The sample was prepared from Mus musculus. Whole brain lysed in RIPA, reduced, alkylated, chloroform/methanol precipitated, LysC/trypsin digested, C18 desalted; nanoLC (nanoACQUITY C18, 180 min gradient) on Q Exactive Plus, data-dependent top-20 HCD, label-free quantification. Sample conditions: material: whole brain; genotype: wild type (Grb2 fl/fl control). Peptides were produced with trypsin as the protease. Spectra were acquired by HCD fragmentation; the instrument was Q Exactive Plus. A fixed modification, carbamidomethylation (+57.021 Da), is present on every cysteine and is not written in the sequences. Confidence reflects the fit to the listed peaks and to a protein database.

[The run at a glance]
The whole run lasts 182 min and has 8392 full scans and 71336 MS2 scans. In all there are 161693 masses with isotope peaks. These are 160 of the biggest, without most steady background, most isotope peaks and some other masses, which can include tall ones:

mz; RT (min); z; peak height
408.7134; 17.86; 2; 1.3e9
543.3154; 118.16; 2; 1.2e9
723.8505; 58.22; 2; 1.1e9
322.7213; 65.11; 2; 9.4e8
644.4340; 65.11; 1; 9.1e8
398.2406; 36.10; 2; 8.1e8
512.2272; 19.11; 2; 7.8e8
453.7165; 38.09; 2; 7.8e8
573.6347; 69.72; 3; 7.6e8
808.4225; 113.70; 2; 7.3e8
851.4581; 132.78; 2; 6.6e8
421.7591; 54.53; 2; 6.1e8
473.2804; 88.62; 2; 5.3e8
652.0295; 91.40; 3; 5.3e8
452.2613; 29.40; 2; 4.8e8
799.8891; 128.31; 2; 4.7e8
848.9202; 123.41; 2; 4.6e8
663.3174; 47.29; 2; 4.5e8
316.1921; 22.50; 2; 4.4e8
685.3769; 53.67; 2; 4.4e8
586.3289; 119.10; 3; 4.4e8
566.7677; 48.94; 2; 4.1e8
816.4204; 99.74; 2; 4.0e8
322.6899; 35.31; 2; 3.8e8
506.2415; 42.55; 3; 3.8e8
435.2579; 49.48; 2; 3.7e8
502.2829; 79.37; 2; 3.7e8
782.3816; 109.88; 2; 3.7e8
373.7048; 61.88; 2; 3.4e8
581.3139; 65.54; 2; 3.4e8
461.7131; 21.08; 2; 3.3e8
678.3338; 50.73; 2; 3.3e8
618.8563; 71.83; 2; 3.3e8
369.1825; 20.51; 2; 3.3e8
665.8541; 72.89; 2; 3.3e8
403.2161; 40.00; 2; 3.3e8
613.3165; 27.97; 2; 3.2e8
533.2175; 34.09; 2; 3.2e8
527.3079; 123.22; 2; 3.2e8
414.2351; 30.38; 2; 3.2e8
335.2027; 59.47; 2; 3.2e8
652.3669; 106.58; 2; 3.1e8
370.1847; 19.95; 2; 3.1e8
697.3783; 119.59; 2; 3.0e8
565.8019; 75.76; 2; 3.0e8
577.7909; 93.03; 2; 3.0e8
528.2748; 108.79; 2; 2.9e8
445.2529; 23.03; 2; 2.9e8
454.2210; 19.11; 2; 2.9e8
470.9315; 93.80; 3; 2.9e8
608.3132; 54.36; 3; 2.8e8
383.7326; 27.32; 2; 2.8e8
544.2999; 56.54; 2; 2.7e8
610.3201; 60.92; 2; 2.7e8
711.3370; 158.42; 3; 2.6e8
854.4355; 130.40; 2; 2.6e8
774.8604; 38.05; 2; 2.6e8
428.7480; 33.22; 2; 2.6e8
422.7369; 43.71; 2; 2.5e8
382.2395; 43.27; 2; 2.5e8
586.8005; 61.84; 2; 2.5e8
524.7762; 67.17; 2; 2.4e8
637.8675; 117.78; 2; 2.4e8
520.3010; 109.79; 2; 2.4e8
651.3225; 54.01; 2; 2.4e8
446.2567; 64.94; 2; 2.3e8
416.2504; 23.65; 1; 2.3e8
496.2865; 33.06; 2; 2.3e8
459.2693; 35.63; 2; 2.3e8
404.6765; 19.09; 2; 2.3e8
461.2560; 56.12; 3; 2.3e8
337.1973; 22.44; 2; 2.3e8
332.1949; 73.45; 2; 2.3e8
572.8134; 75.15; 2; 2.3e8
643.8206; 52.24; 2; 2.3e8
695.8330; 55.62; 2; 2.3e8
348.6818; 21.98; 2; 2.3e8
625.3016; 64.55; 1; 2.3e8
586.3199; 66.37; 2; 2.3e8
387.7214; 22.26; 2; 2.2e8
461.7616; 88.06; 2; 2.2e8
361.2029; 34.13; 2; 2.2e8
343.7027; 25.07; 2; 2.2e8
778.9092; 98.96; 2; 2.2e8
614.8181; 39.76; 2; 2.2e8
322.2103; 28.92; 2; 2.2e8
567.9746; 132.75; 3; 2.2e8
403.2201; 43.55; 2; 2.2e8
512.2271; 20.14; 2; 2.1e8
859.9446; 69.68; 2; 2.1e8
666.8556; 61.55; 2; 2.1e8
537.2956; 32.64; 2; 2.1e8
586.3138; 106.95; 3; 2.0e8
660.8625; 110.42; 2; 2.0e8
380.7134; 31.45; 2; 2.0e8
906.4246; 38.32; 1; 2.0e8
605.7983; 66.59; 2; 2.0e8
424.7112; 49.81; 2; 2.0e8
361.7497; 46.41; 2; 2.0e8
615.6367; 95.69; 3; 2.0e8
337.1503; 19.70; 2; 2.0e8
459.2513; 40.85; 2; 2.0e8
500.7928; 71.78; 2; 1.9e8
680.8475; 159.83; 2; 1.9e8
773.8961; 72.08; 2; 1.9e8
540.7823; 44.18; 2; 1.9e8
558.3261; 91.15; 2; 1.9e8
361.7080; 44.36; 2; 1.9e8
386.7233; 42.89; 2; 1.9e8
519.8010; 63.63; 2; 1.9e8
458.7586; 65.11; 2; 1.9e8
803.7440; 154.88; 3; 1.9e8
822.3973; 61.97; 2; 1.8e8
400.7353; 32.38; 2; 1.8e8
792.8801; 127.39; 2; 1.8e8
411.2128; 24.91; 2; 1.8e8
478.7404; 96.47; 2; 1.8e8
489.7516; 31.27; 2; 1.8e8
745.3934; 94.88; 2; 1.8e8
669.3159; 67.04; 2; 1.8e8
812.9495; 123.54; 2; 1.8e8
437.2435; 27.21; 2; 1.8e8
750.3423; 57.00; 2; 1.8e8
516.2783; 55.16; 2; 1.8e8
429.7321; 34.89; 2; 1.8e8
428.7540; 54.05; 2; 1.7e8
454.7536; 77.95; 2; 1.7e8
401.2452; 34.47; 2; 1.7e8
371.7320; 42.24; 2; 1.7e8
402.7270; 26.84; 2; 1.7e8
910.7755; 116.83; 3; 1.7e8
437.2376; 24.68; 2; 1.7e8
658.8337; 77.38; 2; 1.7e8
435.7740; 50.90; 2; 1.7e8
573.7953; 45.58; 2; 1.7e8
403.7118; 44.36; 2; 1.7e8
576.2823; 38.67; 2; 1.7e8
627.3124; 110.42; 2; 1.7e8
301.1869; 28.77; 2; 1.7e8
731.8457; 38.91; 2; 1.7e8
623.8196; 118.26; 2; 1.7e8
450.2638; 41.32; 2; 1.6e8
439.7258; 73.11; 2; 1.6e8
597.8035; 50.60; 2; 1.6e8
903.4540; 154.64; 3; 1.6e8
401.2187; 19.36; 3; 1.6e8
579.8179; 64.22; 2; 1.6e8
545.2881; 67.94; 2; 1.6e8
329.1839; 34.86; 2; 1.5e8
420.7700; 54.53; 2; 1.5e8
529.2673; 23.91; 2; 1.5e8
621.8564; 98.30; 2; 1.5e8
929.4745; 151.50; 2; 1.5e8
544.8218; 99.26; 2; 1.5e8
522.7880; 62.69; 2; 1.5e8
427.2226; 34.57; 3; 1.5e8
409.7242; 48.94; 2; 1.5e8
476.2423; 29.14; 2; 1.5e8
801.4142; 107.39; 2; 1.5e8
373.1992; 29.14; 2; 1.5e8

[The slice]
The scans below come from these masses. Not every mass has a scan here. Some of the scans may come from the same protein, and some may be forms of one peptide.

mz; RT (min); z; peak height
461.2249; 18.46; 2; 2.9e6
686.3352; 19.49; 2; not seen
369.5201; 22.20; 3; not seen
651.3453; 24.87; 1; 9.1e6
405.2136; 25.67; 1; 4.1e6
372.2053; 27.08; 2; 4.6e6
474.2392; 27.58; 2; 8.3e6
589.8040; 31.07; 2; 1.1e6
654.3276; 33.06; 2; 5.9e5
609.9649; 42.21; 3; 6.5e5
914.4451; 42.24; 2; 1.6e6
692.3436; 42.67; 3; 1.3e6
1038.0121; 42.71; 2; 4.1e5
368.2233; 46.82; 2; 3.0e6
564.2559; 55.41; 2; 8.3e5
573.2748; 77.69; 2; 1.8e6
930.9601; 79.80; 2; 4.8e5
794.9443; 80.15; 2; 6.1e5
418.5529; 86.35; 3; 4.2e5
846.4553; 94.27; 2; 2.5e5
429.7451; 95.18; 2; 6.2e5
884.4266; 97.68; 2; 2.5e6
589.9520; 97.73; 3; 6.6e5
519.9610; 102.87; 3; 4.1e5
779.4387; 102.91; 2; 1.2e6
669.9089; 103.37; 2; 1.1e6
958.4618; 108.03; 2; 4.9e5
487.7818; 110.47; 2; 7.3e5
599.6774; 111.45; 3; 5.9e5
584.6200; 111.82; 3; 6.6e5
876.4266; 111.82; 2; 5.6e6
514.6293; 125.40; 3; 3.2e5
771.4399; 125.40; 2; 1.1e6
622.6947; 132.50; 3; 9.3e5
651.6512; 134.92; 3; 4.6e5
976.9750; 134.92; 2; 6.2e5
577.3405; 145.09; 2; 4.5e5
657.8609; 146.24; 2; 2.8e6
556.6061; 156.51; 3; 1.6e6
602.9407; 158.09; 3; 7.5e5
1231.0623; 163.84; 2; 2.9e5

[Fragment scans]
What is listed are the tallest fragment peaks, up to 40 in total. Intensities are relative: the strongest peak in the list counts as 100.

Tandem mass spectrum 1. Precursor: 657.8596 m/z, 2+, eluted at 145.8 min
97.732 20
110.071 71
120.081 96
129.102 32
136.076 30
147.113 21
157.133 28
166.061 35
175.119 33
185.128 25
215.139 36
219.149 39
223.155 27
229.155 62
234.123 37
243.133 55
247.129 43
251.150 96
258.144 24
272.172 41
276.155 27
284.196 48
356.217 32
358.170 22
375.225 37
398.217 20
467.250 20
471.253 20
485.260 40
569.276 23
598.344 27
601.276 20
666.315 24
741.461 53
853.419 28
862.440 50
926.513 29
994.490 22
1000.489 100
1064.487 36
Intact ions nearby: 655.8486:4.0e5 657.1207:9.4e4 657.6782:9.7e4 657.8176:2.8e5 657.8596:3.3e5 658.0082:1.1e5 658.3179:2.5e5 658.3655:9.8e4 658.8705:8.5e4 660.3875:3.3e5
Peptide matches: {"ELIEIISGAAALD": "confident"}
Peak labels: 215.139 [a2], 243.133 [b2], 247.129 [y2], 356.217 [b3], 467.250 [b4-H2O], 485.260 [b4], 598.344 [b5], 926.513 [b9]

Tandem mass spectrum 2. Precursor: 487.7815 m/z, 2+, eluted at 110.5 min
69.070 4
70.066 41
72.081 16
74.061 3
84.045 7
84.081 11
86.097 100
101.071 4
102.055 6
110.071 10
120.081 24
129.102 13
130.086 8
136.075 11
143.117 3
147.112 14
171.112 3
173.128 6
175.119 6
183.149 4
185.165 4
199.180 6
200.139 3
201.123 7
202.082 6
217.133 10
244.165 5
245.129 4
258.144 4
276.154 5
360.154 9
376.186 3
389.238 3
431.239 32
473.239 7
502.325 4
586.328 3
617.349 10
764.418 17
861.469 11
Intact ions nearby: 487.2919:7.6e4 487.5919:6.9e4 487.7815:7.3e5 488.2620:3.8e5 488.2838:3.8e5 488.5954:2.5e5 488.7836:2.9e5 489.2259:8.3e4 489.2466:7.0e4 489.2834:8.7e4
Peptide matches: {"IPFDLLEK": "confident"}
Peak labels: 70.066 [immonium P], 84.045 [immonium E-H2O], 84.081 [immonium K-NH3], 86.097 [immonium L/I], 102.055 [immonium E], 120.081 [immonium F], 129.102 [y1-H2O], 130.086 [y1-NH3], 147.112 [y1], 183.149 [a2], 217.133 [int. PF-CO], 245.129 [int. PF], 258.144 [y2-H2O], 276.154 [y2], 360.154 [int. PFD], 376.186 [int. FDL], 389.238 [y3], 431.239 [y7^2], 473.239 [b4], 502.325 [y4], 586.328 [b5], 617.349 [y5], 764.418 [y6], 861.469 [y7]

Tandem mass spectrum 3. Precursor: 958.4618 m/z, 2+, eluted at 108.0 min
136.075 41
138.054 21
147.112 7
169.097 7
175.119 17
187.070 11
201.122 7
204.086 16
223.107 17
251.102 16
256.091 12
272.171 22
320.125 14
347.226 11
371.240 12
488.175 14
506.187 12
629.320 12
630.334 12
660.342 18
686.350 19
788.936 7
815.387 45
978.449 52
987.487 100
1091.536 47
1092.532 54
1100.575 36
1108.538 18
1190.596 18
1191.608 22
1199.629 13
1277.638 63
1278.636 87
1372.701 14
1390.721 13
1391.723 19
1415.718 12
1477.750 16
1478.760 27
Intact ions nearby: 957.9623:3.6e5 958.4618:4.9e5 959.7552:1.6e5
Peptide matches: {"SYSYSEVLPTEGPPSFR": "fairly confident"}
Peak labels: 136.075 [immonium Y], 175.119 [y1], 223.107 [a2], 251.102 [b2], 320.125 [b3-H2O], 660.342 [y6], 987.487 [y9], 1100.575 [y10], 1199.629 [y11], 1415.718 [y13]

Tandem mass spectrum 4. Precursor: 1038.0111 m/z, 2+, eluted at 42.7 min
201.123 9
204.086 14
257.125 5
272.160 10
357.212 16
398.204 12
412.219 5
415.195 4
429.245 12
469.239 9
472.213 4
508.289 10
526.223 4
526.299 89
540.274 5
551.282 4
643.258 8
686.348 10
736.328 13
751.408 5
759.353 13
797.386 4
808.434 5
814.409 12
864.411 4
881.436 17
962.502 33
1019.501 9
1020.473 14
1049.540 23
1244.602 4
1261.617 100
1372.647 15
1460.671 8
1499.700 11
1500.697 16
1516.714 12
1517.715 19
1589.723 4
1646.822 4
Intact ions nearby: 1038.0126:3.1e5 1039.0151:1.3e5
Peptide matches: {"SLAASGAQQPDSPGGPQPPGQK": "confident"}
Peak labels: 201.123 [b2], 257.125 [int. QQ], 272.160 [b3], 412.219 [b5-H2O], 429.245 [y4], 469.239 [b6-H2O], 526.299 [y5], 540.274 [b7-H2O], 686.348 [b8], 751.408 [y7], 797.386 [b9-NH3], 808.434 [y8], 814.409 [b9], 962.502 [y10], 1049.540 [y11], 1244.602 [y13-NH3], 1261.617 [y13], 1372.647 [y14-NH3], 1500.697 [y15-NH3], 1517.715 [y15]

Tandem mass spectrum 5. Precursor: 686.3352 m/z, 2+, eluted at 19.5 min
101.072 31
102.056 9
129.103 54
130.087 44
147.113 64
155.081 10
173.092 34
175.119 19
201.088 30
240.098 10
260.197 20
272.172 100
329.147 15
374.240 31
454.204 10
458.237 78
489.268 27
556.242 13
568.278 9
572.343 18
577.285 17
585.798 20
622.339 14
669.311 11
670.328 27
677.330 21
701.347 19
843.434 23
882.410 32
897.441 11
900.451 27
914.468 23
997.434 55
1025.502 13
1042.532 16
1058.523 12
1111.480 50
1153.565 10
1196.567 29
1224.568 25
Peptide matches: {"AEQQGRPDDNLK as its M+1 isotope": "fairly confident"}
Peak labels: 101.072 [immonium Q], 102.056 [immonium E], 129.103 [y1-H2O], 130.087 [y1-NH3], 147.113 [y1], 173.092 [a2], 201.088 [b2], 260.197 [y2], 329.147 [b3], 374.240 [y3], 489.268 [y4], 556.242 [b10^2], 577.285 [y10-NH3^2], 585.798 [y10^2], 670.328 [b6], 677.330 [parent-NH3^2], 701.347 [y6], 882.410 [b8], 897.441 [y8-NH3], 914.468 [y8], 997.434 [b9], 1025.502 [y9-NH3], 1042.532 [y9], 1111.480 [b10], 1153.565 [y10-NH3], 1196.567 [a11], 1224.568 [b11]

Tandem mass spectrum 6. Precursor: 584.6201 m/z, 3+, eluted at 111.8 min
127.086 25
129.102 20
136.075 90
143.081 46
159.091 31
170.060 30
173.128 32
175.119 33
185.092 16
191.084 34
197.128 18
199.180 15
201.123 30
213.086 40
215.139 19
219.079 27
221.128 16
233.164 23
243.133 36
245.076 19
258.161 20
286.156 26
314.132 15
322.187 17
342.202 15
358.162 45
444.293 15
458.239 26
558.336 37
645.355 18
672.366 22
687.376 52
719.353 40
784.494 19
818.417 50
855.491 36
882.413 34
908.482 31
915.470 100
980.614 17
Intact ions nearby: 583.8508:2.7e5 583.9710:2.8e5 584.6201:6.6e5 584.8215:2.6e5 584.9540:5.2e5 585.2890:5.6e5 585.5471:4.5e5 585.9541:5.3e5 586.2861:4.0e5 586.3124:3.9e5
Peptide matches: {"SMLEVNYPMENGIVR": "confident"}
Peak labels: 136.075 [immonium Y], 175.119 [y1], 191.084 [a2], 219.079 [b2], 342.202 [int. LEV], 444.293 [y4], 458.239 [y8^2], 558.336 [y5], 687.376 [y6], 818.417 [y7], 915.470 [y8]

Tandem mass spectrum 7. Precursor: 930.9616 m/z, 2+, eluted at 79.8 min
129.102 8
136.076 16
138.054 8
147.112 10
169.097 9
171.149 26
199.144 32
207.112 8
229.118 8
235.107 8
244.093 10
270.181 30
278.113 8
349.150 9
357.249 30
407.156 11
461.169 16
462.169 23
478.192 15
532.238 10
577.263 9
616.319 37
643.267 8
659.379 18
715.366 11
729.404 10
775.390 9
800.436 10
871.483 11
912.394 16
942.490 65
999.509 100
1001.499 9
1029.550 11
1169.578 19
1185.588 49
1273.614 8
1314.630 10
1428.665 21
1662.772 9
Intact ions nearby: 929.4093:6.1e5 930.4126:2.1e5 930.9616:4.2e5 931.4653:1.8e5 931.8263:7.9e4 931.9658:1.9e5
Peptide matches: {"VVAYNEWGPGESSQPIK": "confident"}
Peak labels: 129.102 [y1-H2O], 136.076 [immonium Y], 147.112 [y1], 171.149 [a2], 199.144 [b2], 207.112 [int. AY-CO], 235.107 [int. AY], 244.093 [int. NE], 270.181 [b3], 278.113 [int. YN], 349.150 [int. AYN], 357.249 [y3], 407.156 [int. YNE], 478.192 [int. AYNE], 942.490 [y9], 999.509 [y10], 1185.588 [y11], 1314.630 [y12], 1428.665 [y13], 1662.772 [y15]

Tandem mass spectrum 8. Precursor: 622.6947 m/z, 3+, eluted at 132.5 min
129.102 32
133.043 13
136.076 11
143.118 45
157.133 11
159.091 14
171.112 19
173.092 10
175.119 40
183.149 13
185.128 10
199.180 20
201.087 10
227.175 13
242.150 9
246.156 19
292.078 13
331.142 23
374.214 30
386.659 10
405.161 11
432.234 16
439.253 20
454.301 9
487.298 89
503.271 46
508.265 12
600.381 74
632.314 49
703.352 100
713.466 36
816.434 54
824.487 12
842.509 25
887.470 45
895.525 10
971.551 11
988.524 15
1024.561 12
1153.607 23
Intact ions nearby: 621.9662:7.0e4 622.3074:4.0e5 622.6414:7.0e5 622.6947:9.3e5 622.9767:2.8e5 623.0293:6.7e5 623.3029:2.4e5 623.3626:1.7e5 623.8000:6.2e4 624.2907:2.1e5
Peptide matches: {"SKPILDLGAEELILQAR": "confident"}
Peak labels: 175.119 [y1], 242.150 [int. LGA], 246.156 [y2], 374.214 [y3], 439.253 [int. PILD], 487.298 [y4], 600.381 [y5], 713.466 [y6], 824.487 [b8], 842.509 [y7], 895.525 [b9], 971.551 [y8], 1024.561 [b10], 1153.607 [b11]

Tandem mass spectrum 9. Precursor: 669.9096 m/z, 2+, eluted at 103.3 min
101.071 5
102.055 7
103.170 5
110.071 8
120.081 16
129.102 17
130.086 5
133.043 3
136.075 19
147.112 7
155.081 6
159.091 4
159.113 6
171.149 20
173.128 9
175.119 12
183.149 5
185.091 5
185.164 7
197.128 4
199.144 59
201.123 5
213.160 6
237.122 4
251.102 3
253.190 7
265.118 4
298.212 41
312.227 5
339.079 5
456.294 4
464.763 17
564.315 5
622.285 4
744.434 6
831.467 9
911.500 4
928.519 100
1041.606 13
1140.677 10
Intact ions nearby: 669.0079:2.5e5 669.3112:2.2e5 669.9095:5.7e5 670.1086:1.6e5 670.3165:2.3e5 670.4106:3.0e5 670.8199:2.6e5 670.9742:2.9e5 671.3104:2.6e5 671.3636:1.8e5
Peptide matches: {"VVVLPSGALQISR": "confident"}
Peak labels: 101.071 [immonium Q], 171.149 [a2], 173.128 [int. IS-CO], 175.119 [y1], 185.091 [int. PS], 185.164 [int. VL-CO], 199.144 [b2], 201.123 [int. IS], 213.160 [int. VL], 298.212 [b3], 312.227 [int. VVL], 464.763 [y9^2], 744.434 [y7], 831.467 [y8], 911.500 [y9-NH3], 928.519 [y9], 1041.606 [y10], 1140.677 [y11]

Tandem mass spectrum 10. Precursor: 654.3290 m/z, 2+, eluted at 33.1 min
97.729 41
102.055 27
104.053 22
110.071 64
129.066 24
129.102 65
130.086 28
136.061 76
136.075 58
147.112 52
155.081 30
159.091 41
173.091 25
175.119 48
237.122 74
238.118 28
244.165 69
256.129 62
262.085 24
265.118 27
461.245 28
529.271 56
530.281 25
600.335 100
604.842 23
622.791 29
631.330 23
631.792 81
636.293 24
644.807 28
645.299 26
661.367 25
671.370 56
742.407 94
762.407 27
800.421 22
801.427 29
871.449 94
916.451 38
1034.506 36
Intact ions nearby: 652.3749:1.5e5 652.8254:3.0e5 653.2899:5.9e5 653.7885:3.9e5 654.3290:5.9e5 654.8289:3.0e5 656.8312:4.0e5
Peptide matches: {"ATTYEAAPTSAPK": "confident"}
Peak labels: 102.055 [immonium E], 129.102 [y1-H2O], 130.086 [y1-NH3], 136.075 [immonium Y], 147.112 [y1], 155.081 [b2-H2O], 173.091 [b2], 237.122 [int. TY-CO], 244.165 [y2], 256.129 [b3-H2O], 265.118 [int. TY], 600.335 [y6], 671.370 [y7], 742.407 [y8], 871.449 [y9], 1034.506 [y10]

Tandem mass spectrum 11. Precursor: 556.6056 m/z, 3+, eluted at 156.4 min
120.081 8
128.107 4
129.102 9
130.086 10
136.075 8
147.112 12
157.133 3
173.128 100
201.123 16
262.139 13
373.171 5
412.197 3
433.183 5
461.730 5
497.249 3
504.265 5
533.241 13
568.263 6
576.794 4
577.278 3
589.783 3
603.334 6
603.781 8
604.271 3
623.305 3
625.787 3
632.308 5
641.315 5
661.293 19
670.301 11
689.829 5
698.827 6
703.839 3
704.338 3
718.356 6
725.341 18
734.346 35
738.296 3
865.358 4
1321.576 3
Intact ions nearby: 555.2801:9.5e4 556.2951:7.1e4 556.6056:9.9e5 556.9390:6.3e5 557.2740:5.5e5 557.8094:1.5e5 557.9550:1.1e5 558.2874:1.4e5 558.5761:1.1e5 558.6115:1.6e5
Peptide matches: {"SLADELALVDVLEDK and a calcium ion in place of two protons (+37.947 Da), position not fixed by the fragments": "fairly confident"}
Peak labels: 129.102 [y1-H2O], 130.086 [y1-NH3], 147.112 [y1], 173.128 [a2], 201.123 [b2], 262.139 [y2], 373.171 [y3-H2O], 504.265 [y4], 576.794 [y10^2], 603.334 [y5], 632.308 [y11-H2O^2], 641.315 [y11^2], 689.829 [y12-H2O^2], 698.827 [y12^2], 725.341 [y13-H2O^2], 734.346 [y13^2], 738.296 [y6-H2O]

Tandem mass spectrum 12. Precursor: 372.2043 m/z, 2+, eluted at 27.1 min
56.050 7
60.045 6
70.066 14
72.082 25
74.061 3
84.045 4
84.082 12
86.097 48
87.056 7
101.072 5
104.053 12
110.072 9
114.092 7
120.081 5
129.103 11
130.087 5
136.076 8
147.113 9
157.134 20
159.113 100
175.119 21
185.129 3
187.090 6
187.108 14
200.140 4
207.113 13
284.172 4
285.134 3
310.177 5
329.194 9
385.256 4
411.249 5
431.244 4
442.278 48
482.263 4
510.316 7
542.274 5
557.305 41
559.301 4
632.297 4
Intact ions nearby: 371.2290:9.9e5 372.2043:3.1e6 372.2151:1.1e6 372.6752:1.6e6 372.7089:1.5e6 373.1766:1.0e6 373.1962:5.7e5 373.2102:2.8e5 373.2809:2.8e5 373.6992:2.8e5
Peptide matches: {"SVDGPIR": "fairly confident"}
Peak labels: 60.045 [a1], 70.066 [immonium P], 72.082 [immonium V], 86.097 [immonium L/I], 159.113 [a2], 175.119 [y1], 187.108 [b2], 385.256 [y3], 442.278 [y4], 557.305 [y5]

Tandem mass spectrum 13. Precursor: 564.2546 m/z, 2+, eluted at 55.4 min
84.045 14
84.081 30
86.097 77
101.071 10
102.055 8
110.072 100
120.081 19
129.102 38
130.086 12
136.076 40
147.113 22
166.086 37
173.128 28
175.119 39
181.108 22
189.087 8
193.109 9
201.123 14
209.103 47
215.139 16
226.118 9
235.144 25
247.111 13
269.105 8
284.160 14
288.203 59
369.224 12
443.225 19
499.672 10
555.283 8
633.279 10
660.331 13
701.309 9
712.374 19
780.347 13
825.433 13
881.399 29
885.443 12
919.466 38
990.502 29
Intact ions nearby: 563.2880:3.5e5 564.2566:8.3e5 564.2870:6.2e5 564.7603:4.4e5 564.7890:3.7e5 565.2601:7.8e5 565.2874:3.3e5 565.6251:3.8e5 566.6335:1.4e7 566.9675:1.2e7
Peptide matches: {"VM(+15.99)TFDDDIR": "confident"}
Peak labels: 86.097 [immonium L/I], 120.081 [immonium F], 175.119 [y1], 247.111 [b2], 284.160 [b3-CH4SO], 288.203 [y2], 633.279 [y5], 780.347 [y6], 881.399 [y7]

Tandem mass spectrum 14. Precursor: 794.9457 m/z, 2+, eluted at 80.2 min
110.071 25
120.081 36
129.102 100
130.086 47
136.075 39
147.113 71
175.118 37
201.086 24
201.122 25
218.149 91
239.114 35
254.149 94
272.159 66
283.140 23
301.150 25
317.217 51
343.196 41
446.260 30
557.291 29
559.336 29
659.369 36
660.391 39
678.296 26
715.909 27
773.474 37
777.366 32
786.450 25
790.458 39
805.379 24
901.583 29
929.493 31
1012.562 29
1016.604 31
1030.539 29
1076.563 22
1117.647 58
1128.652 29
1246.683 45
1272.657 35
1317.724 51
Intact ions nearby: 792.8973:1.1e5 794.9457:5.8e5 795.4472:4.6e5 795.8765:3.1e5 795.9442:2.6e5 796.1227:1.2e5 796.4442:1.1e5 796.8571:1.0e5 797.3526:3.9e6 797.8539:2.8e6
Peptide matches: {"ASLAETDKITLEVAK": "confident"}
Peak labels: 129.102 [y1-H2O], 130.086 [y1-NH3], 147.113 [y1], 201.086 [int. AE], 201.122 [y2-NH3], 218.149 [y2], 254.149 [b3-H2O], 272.159 [b3], 317.217 [y3], 343.196 [b4], 446.260 [y4], 659.369 [y12^2], 660.391 [y6], 715.909 [y13^2], 773.474 [y7], 929.493 [b9], 1016.604 [y9], 1030.539 [b10], 1117.647 [y10], 1246.683 [y11], 1272.657 [b12], 1317.724 [y12]

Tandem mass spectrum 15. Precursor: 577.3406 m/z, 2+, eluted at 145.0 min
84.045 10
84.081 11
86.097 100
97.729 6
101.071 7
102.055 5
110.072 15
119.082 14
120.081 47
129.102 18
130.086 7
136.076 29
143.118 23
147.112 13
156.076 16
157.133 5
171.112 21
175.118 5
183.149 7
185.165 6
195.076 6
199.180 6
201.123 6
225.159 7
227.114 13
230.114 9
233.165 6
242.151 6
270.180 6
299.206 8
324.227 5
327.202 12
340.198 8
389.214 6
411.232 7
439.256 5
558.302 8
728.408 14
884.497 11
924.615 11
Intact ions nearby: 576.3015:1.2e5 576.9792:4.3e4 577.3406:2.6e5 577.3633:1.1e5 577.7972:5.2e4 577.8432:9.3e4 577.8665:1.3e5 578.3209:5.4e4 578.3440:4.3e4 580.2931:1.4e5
Peptide matches: {"GLVGVGLFALAH": "confident"}
Peak labels: 86.097 [immonium L/I], 110.072 [immonium H], 120.081 [immonium F], 143.118 [a2], 156.076 [y1], 171.112 [b2], 227.114 [y2], 270.180 [b3], 299.206 [a4], 327.202 [b4], 340.198 [y3], 411.232 [y4], 558.302 [y5], 728.408 [y7], 884.497 [y9]

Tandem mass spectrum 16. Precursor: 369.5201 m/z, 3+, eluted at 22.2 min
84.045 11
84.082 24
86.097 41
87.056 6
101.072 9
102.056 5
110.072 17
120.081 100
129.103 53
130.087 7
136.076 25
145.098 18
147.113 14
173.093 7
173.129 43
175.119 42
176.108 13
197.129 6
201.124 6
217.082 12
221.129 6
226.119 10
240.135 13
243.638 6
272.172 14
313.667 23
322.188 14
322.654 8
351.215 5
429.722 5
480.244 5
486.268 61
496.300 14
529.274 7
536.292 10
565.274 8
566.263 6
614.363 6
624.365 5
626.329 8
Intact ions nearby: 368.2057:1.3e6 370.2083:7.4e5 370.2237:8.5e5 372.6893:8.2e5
Peptide matches: {"FTDEKPVDR": "confident"}
Peak labels: 84.045 [immonium E-H2O], 84.082 [immonium K-NH3], 102.056 [immonium E], 120.081 [immonium F], 175.119 [y1], 221.129 [a2], 243.638 [y4^2], 429.722 [y7^2], 480.244 [y8^2], 486.268 [y4], 614.363 [y5]

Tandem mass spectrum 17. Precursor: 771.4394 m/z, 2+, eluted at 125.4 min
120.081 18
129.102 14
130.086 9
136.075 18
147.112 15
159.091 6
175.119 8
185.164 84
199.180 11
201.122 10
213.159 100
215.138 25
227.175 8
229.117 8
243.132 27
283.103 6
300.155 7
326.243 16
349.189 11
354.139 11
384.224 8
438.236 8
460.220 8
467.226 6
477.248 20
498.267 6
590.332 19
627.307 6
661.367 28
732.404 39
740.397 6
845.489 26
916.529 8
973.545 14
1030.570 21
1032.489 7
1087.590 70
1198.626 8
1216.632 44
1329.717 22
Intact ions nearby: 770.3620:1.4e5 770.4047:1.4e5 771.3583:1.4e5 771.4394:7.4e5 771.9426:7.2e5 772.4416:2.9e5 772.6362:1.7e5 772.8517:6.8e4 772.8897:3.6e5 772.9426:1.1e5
Peptide matches: {"VIIEGGGALAALQAMK": "confident"}
Peak labels: 129.102 [y1-H2O], 130.086 [y1-NH3], 147.112 [y1], 185.164 [a2], 199.180 [int. II-CO], 213.159 [b2], 215.138 [int. IE-CO], 227.175 [int. II], 243.132 [int. IE], 300.155 [int. IEG], 326.243 [b3], 349.189 [y3], 384.224 [int. AALQ], 460.220 [y4-NH3], 477.248 [y4], 590.332 [y5], 661.367 [y6], 732.404 [y7], 845.489 [y8], 916.529 [y9], 973.545 [y10], 1030.570 [y11], 1087.590 [y12], 1198.626 [y13-H2O], 1216.632 [y13], 1329.717 [y14]

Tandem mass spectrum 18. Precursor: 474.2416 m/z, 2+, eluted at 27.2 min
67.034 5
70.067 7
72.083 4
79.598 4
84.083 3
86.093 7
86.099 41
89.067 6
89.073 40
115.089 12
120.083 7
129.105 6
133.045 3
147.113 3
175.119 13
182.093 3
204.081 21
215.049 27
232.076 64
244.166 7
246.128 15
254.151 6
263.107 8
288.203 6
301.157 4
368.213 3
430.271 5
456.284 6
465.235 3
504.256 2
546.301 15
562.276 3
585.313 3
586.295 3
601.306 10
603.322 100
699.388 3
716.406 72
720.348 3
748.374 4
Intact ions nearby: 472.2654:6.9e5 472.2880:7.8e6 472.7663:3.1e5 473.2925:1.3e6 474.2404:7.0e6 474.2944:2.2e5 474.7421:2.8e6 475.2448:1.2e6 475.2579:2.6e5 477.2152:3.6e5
Peptide matches: {"ACIGGTNVR": "confident"}
Peak labels: 72.083 [immonium V], 86.099 [immonium L/I], 175.119 [y1], 204.081 [a2], 232.076 [b2], 465.235 [parent-H2O^2], 546.301 [y5], 585.313 [y6-H2O], 586.295 [y6-NH3], 603.322 [y6], 716.406 [y7]

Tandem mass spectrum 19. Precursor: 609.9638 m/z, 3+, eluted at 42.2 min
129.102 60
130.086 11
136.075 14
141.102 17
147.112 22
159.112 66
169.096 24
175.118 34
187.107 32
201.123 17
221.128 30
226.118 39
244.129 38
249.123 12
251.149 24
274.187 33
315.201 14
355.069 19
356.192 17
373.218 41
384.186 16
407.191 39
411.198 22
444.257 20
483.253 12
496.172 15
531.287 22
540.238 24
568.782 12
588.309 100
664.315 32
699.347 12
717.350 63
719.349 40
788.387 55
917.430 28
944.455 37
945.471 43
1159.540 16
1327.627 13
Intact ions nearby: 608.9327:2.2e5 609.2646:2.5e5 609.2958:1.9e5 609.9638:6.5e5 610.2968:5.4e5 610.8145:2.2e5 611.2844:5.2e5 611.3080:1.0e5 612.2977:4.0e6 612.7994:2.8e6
Peptide matches: {"SVGVSAPAGGQEAEGSAPTR": "confident"}
Peak labels: 159.112 [a2], 169.096 [b2-H2O], 175.118 [y1], 187.107 [b2], 226.118 [b3-H2O], 244.129 [b3], 356.192 [y3-NH3], 373.218 [y3], 411.198 [int. PAGGQ], 444.257 [y4], 483.253 [b6-H2O], 531.287 [y5], 540.238 [int. PAGGQE], 588.309 [y6], 664.315 [y14^2], 717.350 [y7], 788.387 [y8], 917.430 [y9], 1159.540 [y12], 1327.627 [y14]

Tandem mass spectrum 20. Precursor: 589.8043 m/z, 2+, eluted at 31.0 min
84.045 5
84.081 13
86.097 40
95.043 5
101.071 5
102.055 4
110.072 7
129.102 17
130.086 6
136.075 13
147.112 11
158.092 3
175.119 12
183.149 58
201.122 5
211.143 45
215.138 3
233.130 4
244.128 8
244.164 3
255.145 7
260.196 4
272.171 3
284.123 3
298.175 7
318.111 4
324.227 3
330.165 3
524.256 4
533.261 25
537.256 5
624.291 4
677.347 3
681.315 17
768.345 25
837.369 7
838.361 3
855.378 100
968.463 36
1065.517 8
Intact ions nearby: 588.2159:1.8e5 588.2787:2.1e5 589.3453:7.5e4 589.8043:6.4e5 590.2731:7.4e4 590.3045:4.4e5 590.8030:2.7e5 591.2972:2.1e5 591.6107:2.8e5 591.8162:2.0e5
Peptide matches: {"LPISSGSTSSSR": "confident"}
Peak labels: 86.097 [immonium L/I], 158.092 [y1-NH3], 175.119 [y1], 183.149 [a2], 201.122 [int. IS], 211.143 [b2], 298.175 [int. PIS], 324.227 [b3], 524.256 [y11-H2O^2], 533.261 [y11^2], 537.256 [y5], 624.291 [y6], 681.315 [y7], 768.345 [y8], 837.369 [y9-H2O], 855.378 [y9], 968.463 [y10], 1065.517 [y11]

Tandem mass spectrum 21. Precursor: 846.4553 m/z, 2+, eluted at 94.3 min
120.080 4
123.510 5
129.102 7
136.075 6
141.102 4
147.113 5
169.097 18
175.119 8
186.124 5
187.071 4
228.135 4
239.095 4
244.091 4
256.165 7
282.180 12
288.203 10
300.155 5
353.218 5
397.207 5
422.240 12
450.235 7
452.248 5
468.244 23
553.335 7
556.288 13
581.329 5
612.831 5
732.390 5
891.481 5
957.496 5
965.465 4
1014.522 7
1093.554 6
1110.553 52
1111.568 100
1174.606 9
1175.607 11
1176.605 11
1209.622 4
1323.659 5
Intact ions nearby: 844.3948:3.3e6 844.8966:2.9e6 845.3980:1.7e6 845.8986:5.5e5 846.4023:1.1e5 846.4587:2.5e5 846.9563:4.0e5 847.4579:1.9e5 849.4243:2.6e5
Peptide matches: {"AAILNVPAAQNPEDLR": "fairly confident"}
Peak labels: 175.119 [y1], 256.165 [b3], 288.203 [y2], 1110.553 [y10], 1209.622 [y11], 1323.659 [y12]

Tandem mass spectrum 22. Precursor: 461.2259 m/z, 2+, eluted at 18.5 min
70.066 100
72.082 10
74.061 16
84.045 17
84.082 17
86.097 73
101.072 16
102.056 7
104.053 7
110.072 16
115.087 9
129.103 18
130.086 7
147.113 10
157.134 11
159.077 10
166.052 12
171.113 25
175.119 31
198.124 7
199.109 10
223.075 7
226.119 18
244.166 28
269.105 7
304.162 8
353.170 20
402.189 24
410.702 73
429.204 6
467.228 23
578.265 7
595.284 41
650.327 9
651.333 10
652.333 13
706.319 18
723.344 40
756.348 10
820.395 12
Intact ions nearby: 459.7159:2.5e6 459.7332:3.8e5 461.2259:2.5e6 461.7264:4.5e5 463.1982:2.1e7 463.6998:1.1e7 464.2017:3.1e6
Peptide matches: {"TPQQYER": "confident"}
Peak labels: 70.066 [immonium P], 74.061 [a1], 84.045 [immonium E-H2O], 101.072 [immonium Q], 102.056 [immonium E], 171.113 [a2], 175.119 [y1], 198.124 [int. PQ-CO], 199.109 [b2], 226.119 [int. PQ], 304.162 [y2], 353.170 [y5-H2O^2], 402.189 [y6-NH3^2], 410.702 [y6^2], 467.228 [y3], 595.284 [y4], 706.319 [y5-NH3], 723.344 [y5], 820.395 [y6]

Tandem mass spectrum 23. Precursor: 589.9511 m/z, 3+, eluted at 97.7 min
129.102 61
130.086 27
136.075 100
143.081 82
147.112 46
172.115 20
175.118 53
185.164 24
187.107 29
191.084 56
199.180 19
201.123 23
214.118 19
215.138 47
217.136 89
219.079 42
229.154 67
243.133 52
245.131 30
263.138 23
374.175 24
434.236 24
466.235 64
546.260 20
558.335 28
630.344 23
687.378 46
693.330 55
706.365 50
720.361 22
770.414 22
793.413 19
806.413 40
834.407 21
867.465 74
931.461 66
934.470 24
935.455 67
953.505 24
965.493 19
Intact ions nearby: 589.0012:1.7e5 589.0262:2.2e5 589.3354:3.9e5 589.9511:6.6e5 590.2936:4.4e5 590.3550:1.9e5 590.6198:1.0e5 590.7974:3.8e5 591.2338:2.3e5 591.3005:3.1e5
Against scan 6, the neutral mass is about 15.99 Da heavier. Recurring here: scan 6's b2, y1, y5 and y6. Shifted by that mass, divided by the ion's charge: scan 6's y7 to 834.407, y8 to 931.461, y8^2 to 466.235.
Peptide matches: {"SMLEVNYPM(+15.99)ENGIVR": "fairly confident"}
Peak labels: 136.075 [immonium Y], 175.118 [y1], 191.084 [a2], 219.079 [b2], 374.175 [int. MLE], 434.236 [y8-CH4SO^2], 466.235 [y8^2], 558.335 [y5], 687.378 [y6], 770.414 [y7-CH4SO], 834.407 [y7], 867.465 [y8-CH4SO], 931.461 [y8]

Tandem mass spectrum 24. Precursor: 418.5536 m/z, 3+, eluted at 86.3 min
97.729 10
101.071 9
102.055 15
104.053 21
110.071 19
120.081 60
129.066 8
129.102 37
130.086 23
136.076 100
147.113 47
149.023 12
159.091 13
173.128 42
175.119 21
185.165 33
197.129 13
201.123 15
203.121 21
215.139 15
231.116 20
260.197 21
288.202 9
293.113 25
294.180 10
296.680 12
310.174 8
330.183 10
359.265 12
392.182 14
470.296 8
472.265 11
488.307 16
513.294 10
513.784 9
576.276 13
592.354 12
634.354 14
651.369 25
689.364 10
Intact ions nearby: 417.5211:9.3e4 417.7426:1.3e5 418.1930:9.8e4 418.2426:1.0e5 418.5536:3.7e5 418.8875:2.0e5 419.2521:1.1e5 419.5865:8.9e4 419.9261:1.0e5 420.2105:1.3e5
Peptide matches: {"MVVDSAYEVIK": "confident"}
Peak labels: 102.055 [immonium E], 104.053 [immonium M], 129.102 [y1-H2O], 130.086 [y1-NH3], 136.076 [immonium Y], 147.113 [y1], 203.121 [a2], 231.116 [b2], 260.197 [y2], 293.113 [int. YE], 330.183 [b3], 359.265 [y3], 392.182 [int. YEV], 470.296 [y4-H2O], 488.307 [y4], 651.369 [y5]

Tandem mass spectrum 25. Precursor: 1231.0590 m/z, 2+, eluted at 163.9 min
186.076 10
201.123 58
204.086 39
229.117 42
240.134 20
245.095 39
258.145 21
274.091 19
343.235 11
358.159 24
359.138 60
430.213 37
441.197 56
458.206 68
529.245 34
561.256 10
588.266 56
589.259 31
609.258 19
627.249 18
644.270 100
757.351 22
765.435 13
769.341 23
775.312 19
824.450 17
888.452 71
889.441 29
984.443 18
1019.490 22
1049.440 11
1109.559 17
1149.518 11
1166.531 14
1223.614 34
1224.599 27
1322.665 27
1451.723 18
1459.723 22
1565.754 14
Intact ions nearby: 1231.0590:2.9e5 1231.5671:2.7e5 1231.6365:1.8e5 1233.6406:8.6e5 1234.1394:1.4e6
Peptide matches: {"DIETFYNTTVEEMPM(+15.99)NVADLI": "fairly confident"}
Peak labels: 201.123 [a2], 229.117 [b2], 358.159 [b3], 359.138 [int. PM(+15.99)N], 441.197 [b4-H2O], 458.206 [int. PM(+15.99)NV], 529.245 [int. PM(+15.99)NVA], 588.266 [b5-H2O], 644.270 [int. PM(+15.99)NVAD], 769.341 [b6], 824.450 [y8-CH4SO], 888.452 [y8], 984.443 [b8], 1019.490 [y9], 1166.531 [b10-H2O]

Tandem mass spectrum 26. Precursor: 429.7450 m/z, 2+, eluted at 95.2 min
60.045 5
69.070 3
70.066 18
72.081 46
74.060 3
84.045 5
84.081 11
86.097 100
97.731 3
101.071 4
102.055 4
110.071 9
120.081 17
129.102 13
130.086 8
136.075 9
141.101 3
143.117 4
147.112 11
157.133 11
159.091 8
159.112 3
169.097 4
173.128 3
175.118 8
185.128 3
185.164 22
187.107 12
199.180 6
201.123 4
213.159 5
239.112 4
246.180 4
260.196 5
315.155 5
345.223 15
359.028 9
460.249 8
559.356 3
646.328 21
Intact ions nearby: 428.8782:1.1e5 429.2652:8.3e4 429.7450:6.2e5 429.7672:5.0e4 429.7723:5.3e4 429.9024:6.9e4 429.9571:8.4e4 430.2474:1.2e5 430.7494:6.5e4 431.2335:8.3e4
Peptide matches: {"VLWDLGR": "fairly confident"}
Peak labels: 72.081 [immonium V], 86.097 [immonium L/I], 159.091 [immonium W], 175.118 [y1], 185.164 [a2], 213.159 [b2], 315.155 [y5-NH3^2], 345.223 [y3], 460.249 [y4], 646.328 [y5]

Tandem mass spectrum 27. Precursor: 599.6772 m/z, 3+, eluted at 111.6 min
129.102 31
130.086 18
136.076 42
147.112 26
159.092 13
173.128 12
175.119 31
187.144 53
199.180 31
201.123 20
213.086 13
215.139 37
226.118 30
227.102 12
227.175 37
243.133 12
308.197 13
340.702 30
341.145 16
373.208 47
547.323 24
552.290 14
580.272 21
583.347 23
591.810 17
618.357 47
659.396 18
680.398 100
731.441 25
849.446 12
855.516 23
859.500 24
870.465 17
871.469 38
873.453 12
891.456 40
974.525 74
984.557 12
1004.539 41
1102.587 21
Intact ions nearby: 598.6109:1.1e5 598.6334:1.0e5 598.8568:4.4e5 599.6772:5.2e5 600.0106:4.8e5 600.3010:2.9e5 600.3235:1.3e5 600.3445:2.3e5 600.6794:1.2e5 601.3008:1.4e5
Peptide matches: {"LEEAHPTLIIPPLPEK": "confident"}
Peak labels: 129.102 [y1-H2O], 130.086 [y1-NH3], 147.112 [y1], 215.139 [a2], 243.133 [b2], 308.197 [int. IPP], 340.702 [y6^2], 373.208 [y3], 580.272 [b5], 583.347 [y5], 680.398 [y6], 873.453 [b8-H2O], 891.456 [b8], 1004.539 [b9]

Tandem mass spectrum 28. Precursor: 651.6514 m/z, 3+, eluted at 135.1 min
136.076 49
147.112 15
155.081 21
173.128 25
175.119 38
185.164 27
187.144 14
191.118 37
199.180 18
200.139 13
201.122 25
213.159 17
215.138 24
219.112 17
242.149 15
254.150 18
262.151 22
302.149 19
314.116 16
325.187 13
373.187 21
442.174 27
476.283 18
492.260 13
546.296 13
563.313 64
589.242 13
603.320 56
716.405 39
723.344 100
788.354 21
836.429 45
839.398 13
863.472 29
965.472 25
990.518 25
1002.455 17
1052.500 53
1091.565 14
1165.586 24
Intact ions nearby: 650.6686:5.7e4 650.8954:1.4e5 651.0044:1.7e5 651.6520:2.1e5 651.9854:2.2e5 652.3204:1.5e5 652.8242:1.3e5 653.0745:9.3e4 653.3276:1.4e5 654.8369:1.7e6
Peptide matches: {"AFSDNPGVLSELCSTLSR": "confident"}
Peak labels: 155.081 [int. PG], 173.128 [int. LS-CO], 175.119 [y1], 185.164 [int. VL-CO], 187.144 [int. TL-CO], 191.118 [a2], 201.122 [int. LS], 213.159 [int. VL], 215.138 [int. TL], 219.112 [b2], 254.150 [int. PGV], 262.151 [y2], 476.283 [y4], 563.313 [y5], 723.344 [y6], 788.354 [b8], 836.429 [y7], 965.472 [y8], 1052.500 [y9], 1165.586 [y10]

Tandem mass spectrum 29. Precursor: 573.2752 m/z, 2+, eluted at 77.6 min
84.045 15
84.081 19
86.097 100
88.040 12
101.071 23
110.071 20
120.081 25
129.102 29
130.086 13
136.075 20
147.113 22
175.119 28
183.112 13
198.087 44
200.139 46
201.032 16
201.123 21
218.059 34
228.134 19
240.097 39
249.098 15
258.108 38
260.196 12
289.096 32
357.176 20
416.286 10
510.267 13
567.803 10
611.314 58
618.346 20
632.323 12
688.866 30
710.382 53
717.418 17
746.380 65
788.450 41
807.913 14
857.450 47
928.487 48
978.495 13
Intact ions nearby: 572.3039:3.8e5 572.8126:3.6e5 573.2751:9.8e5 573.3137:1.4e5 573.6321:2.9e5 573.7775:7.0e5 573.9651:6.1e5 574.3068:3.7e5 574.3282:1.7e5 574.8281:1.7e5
Peptide matches: {"GCAFVTFSTR": "confident"}
Peak labels: 120.081 [immonium F], 175.119 [y1], 218.059 [b2], 289.096 [b3], 510.267 [y4], 611.314 [y5], 710.382 [y6], 857.450 [y7], 928.487 [y8]

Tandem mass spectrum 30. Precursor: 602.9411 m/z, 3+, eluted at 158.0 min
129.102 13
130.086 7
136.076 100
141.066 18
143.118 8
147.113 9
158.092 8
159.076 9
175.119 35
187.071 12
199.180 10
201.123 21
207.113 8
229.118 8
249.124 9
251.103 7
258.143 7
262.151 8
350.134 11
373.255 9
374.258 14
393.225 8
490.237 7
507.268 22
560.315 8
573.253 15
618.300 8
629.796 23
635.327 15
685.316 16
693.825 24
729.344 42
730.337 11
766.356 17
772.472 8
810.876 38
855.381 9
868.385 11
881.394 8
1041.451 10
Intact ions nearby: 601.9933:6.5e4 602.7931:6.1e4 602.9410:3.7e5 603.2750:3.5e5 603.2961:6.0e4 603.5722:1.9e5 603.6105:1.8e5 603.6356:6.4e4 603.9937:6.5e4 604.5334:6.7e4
Peptide matches: {"ADYAQLLEDMQNAFR plus a sodium ion in place of a proton (+21.982 Da), site not determined": "fairly confident"}
Peak labels: 136.076 [immonium Y], 158.092 [y1-NH3], 159.076 [a2], 175.119 [y1], 187.071 [b2], 350.134 [b3], 393.225 [y3], 490.237 [y4-NH3], 507.268 [y4], 573.253 [y9^2], 618.300 [y5-NH3], 629.796 [y10^2], 635.327 [y5], 685.316 [y11-NH3^2], 693.825 [y11^2], 729.344 [y12^2], 810.876 [y13^2], 868.385 [y14^2], 881.394 [y7], 1041.451 [b9]

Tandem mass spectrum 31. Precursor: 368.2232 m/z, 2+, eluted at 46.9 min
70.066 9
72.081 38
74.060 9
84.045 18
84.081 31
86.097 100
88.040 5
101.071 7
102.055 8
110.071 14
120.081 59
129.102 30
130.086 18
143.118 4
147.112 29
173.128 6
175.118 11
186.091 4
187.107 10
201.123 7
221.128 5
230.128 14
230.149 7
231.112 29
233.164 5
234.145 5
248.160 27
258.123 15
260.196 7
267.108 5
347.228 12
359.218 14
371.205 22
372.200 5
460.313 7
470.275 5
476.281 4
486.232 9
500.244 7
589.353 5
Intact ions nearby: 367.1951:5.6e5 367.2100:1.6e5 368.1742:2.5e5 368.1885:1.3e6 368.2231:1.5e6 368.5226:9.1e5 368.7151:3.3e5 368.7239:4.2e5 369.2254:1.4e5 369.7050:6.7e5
Peptide matches: {"GAFLSLK": "fairly confident"}
Peak labels: 84.081 [immonium K-NH3], 86.097 [immonium L/I], 101.071 [a2], 120.081 [immonium F], 129.102 [y1-H2O], 130.086 [y1-NH3], 147.112 [y1], 173.128 [int. LS-CO], 201.123 [int. LS], 258.123 [b3-H2O], 260.196 [y2], 347.228 [y3], 359.218 [parent-H2O^2], 371.205 [b4-H2O], 460.313 [y4]

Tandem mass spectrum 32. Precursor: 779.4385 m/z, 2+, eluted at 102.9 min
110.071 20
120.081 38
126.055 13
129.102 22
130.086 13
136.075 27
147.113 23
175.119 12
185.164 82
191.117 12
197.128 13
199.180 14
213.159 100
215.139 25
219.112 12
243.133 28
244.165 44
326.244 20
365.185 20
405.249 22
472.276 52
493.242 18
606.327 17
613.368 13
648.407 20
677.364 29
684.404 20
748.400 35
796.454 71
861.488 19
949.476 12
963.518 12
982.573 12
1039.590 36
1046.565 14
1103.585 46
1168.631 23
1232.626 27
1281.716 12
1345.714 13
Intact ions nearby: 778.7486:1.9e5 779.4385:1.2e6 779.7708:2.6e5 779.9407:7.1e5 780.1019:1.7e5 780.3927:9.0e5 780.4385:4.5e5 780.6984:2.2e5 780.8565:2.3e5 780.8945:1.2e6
Against scan 17, this peptide measures about 16.00 Da heavier. Shared peaks include that scan's b2, b3 and y1. Shifted by that mass: scan 17's y3 to 365.185, y4 to 493.242, y5 to 606.327, y6 to 677.364, y7 to 748.400.
Peptide matches: {"VIIEGGGALAALQAM(+15.99)K": "confident"}
Peak labels: 129.102 [y1-H2O], 130.086 [y1-NH3], 147.113 [y1], 185.164 [a2], 213.159 [b2], 215.139 [int. IE-CO], 243.133 [int. IE], 326.244 [b3], 365.185 [y3], 493.242 [y4], 606.327 [y5], 613.368 [y6-CH4SO], 677.364 [y6], 684.404 [y7-CH4SO], 748.400 [y7], 861.488 [y8], 982.573 [y11-CH4SO], 1039.590 [y12-CH4SO], 1046.565 [y11], 1103.585 [y12], 1168.631 [y13-CH4SO], 1232.626 [y13], 1281.716 [y14-CH4SO], 1345.714 [y14]

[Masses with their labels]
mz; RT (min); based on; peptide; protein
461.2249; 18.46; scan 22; TPQQYER; Gabbr2
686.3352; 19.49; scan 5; AEQQGRPDDNLK as its M+1 isotope; Ak5
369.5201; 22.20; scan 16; FTDEKPVDR; Habp4
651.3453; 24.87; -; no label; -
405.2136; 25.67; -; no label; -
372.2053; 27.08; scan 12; SVDGPIR; Gspt1
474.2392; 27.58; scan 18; ACIGGTNVR; Eif4a2 (or a close relative)
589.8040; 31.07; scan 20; LPISSGSTSSSR; Adgrg1
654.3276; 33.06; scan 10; ATTYEAAPTSAPK; Dcc
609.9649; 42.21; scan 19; SVGVSAPAGGQEAEGSAPTR; Matk
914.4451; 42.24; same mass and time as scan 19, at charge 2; SVGVSAPAGGQEAEGSAPTR; Matk
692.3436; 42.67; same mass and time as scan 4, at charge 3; SLAASGAQQPDSPGGPQPPGQK; Habp4
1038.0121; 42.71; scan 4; SLAASGAQQPDSPGGPQPPGQK; Habp4
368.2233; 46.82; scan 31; GAFLSLK; Gigyf2
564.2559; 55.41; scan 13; VM(+15.99)TFDDDIR; Armc6
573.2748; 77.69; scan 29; GCAFVTFSTR; Celf2
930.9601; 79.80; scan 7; VVAYNEWGPGESSQPIK; Dcc
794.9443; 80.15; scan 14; ASLAETDKITLEVAK; Atp6v1a
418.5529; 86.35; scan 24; MVVDSAYEVIK; Ldhb
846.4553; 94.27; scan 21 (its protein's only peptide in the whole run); AAILNVPAAQNPEDLR; Nprl3 (rests on one peptide)
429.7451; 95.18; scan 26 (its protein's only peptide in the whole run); VLWDLGR; Kbtbd2 (rests on one peptide)
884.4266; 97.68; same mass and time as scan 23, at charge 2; SMLEVNYPM(+15.99)ENGIVR; Actr2
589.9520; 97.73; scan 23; SMLEVNYPM(+15.99)ENGIVR; Actr2
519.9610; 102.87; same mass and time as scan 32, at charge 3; VIIEGGGALAALQAM(+15.99)K; Armc6
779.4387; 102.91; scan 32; VIIEGGGALAALQAM(+15.99)K; Armc6
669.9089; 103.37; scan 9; VVVLPSGALQISR; Dcc
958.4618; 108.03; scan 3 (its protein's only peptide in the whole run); SYSYSEVLPTEGPPSFR; Rgp1 (rests on one peptide)
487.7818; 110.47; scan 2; IPFDLLEK; Gigyf2
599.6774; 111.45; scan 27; LEEAHPTLIIPPLPEK; Snx7
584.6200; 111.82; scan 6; SMLEVNYPMENGIVR; Actr2
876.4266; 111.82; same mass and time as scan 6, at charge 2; SMLEVNYPMENGIVR; Actr2
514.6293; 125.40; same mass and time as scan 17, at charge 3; VIIEGGGALAALQAMK; Armc6
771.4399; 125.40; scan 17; VIIEGGGALAALQAMK; Armc6
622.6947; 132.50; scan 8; SKPILDLGAEELILQAR; Armc6
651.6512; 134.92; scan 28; AFSDNPGVLSELCSTLSR; Armc6
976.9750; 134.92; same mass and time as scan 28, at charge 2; AFSDNPGVLSELCSTLSR; Armc6
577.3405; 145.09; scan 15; GLVGVGLFALAH; Mmgt1
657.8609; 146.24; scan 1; ELIEIISGAAALD; Atp5f1c
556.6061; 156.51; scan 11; SLADELALVDVLEDK with a calcium ion in place of two protons (+37.947 Da); the site is not settled; Ldhb
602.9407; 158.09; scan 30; ADYAQLLEDMQNAFR with a sodium ion in place of a proton (+21.982 Da) (unlocalised); Atp6v1a
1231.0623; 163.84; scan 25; DIETFYNTTVEEMPM(+15.99)NVADLI; Eif4a2

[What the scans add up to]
- Scans 2 and 31: 2 peptides of GRB10-interacting GYF protein 2 (Gigyf2, Q6Y7W8). These scans cover residues 58-65 and 305-311 of its 1291 residues.
- Scans 4 and 16: 2 peptides of Intracellular hyaluronan-binding protein 4 (Habp4, Q9JKS5). These scans cover residues 97-118 and 166-174 of its 411 residues.
- Scans 7, 9 and 10: 3 peptides of Netrin receptor DCC (Dcc, P70211). These scans cover residues 189-201, 502-518 and 937-949 of its 1447 residues.
- Scans 8, 13, 17, 28 and 32: 4 peptides of Armadillo repeat-containing protein 6 (Armc6, Q8BNU0). These scans cover residues 223-231, 260-277, 374-389 and 416-432 of its 468 residues.
- Scans 11 and 24: 2 peptides of L-lactate dehydrogenase B chain (Ldhb, P16125). These scans cover residues 44-58 and 234-244 of its 334 residues.
- Scans 14 and 30: 2 peptides of V-type proton ATPase catalytic subunit A (Atp6v1a, P50516). These scans cover residues 499-513 and 599-613 of its 617 residues.
- Scans 18 and 25: 2 peptides of Eukaryotic initiation factor 4A-II (Eif4a2, P10630). These scans cover residues 134-142 and 387-407 of its 407 residues. 1 of the peptides could also come from a close relative.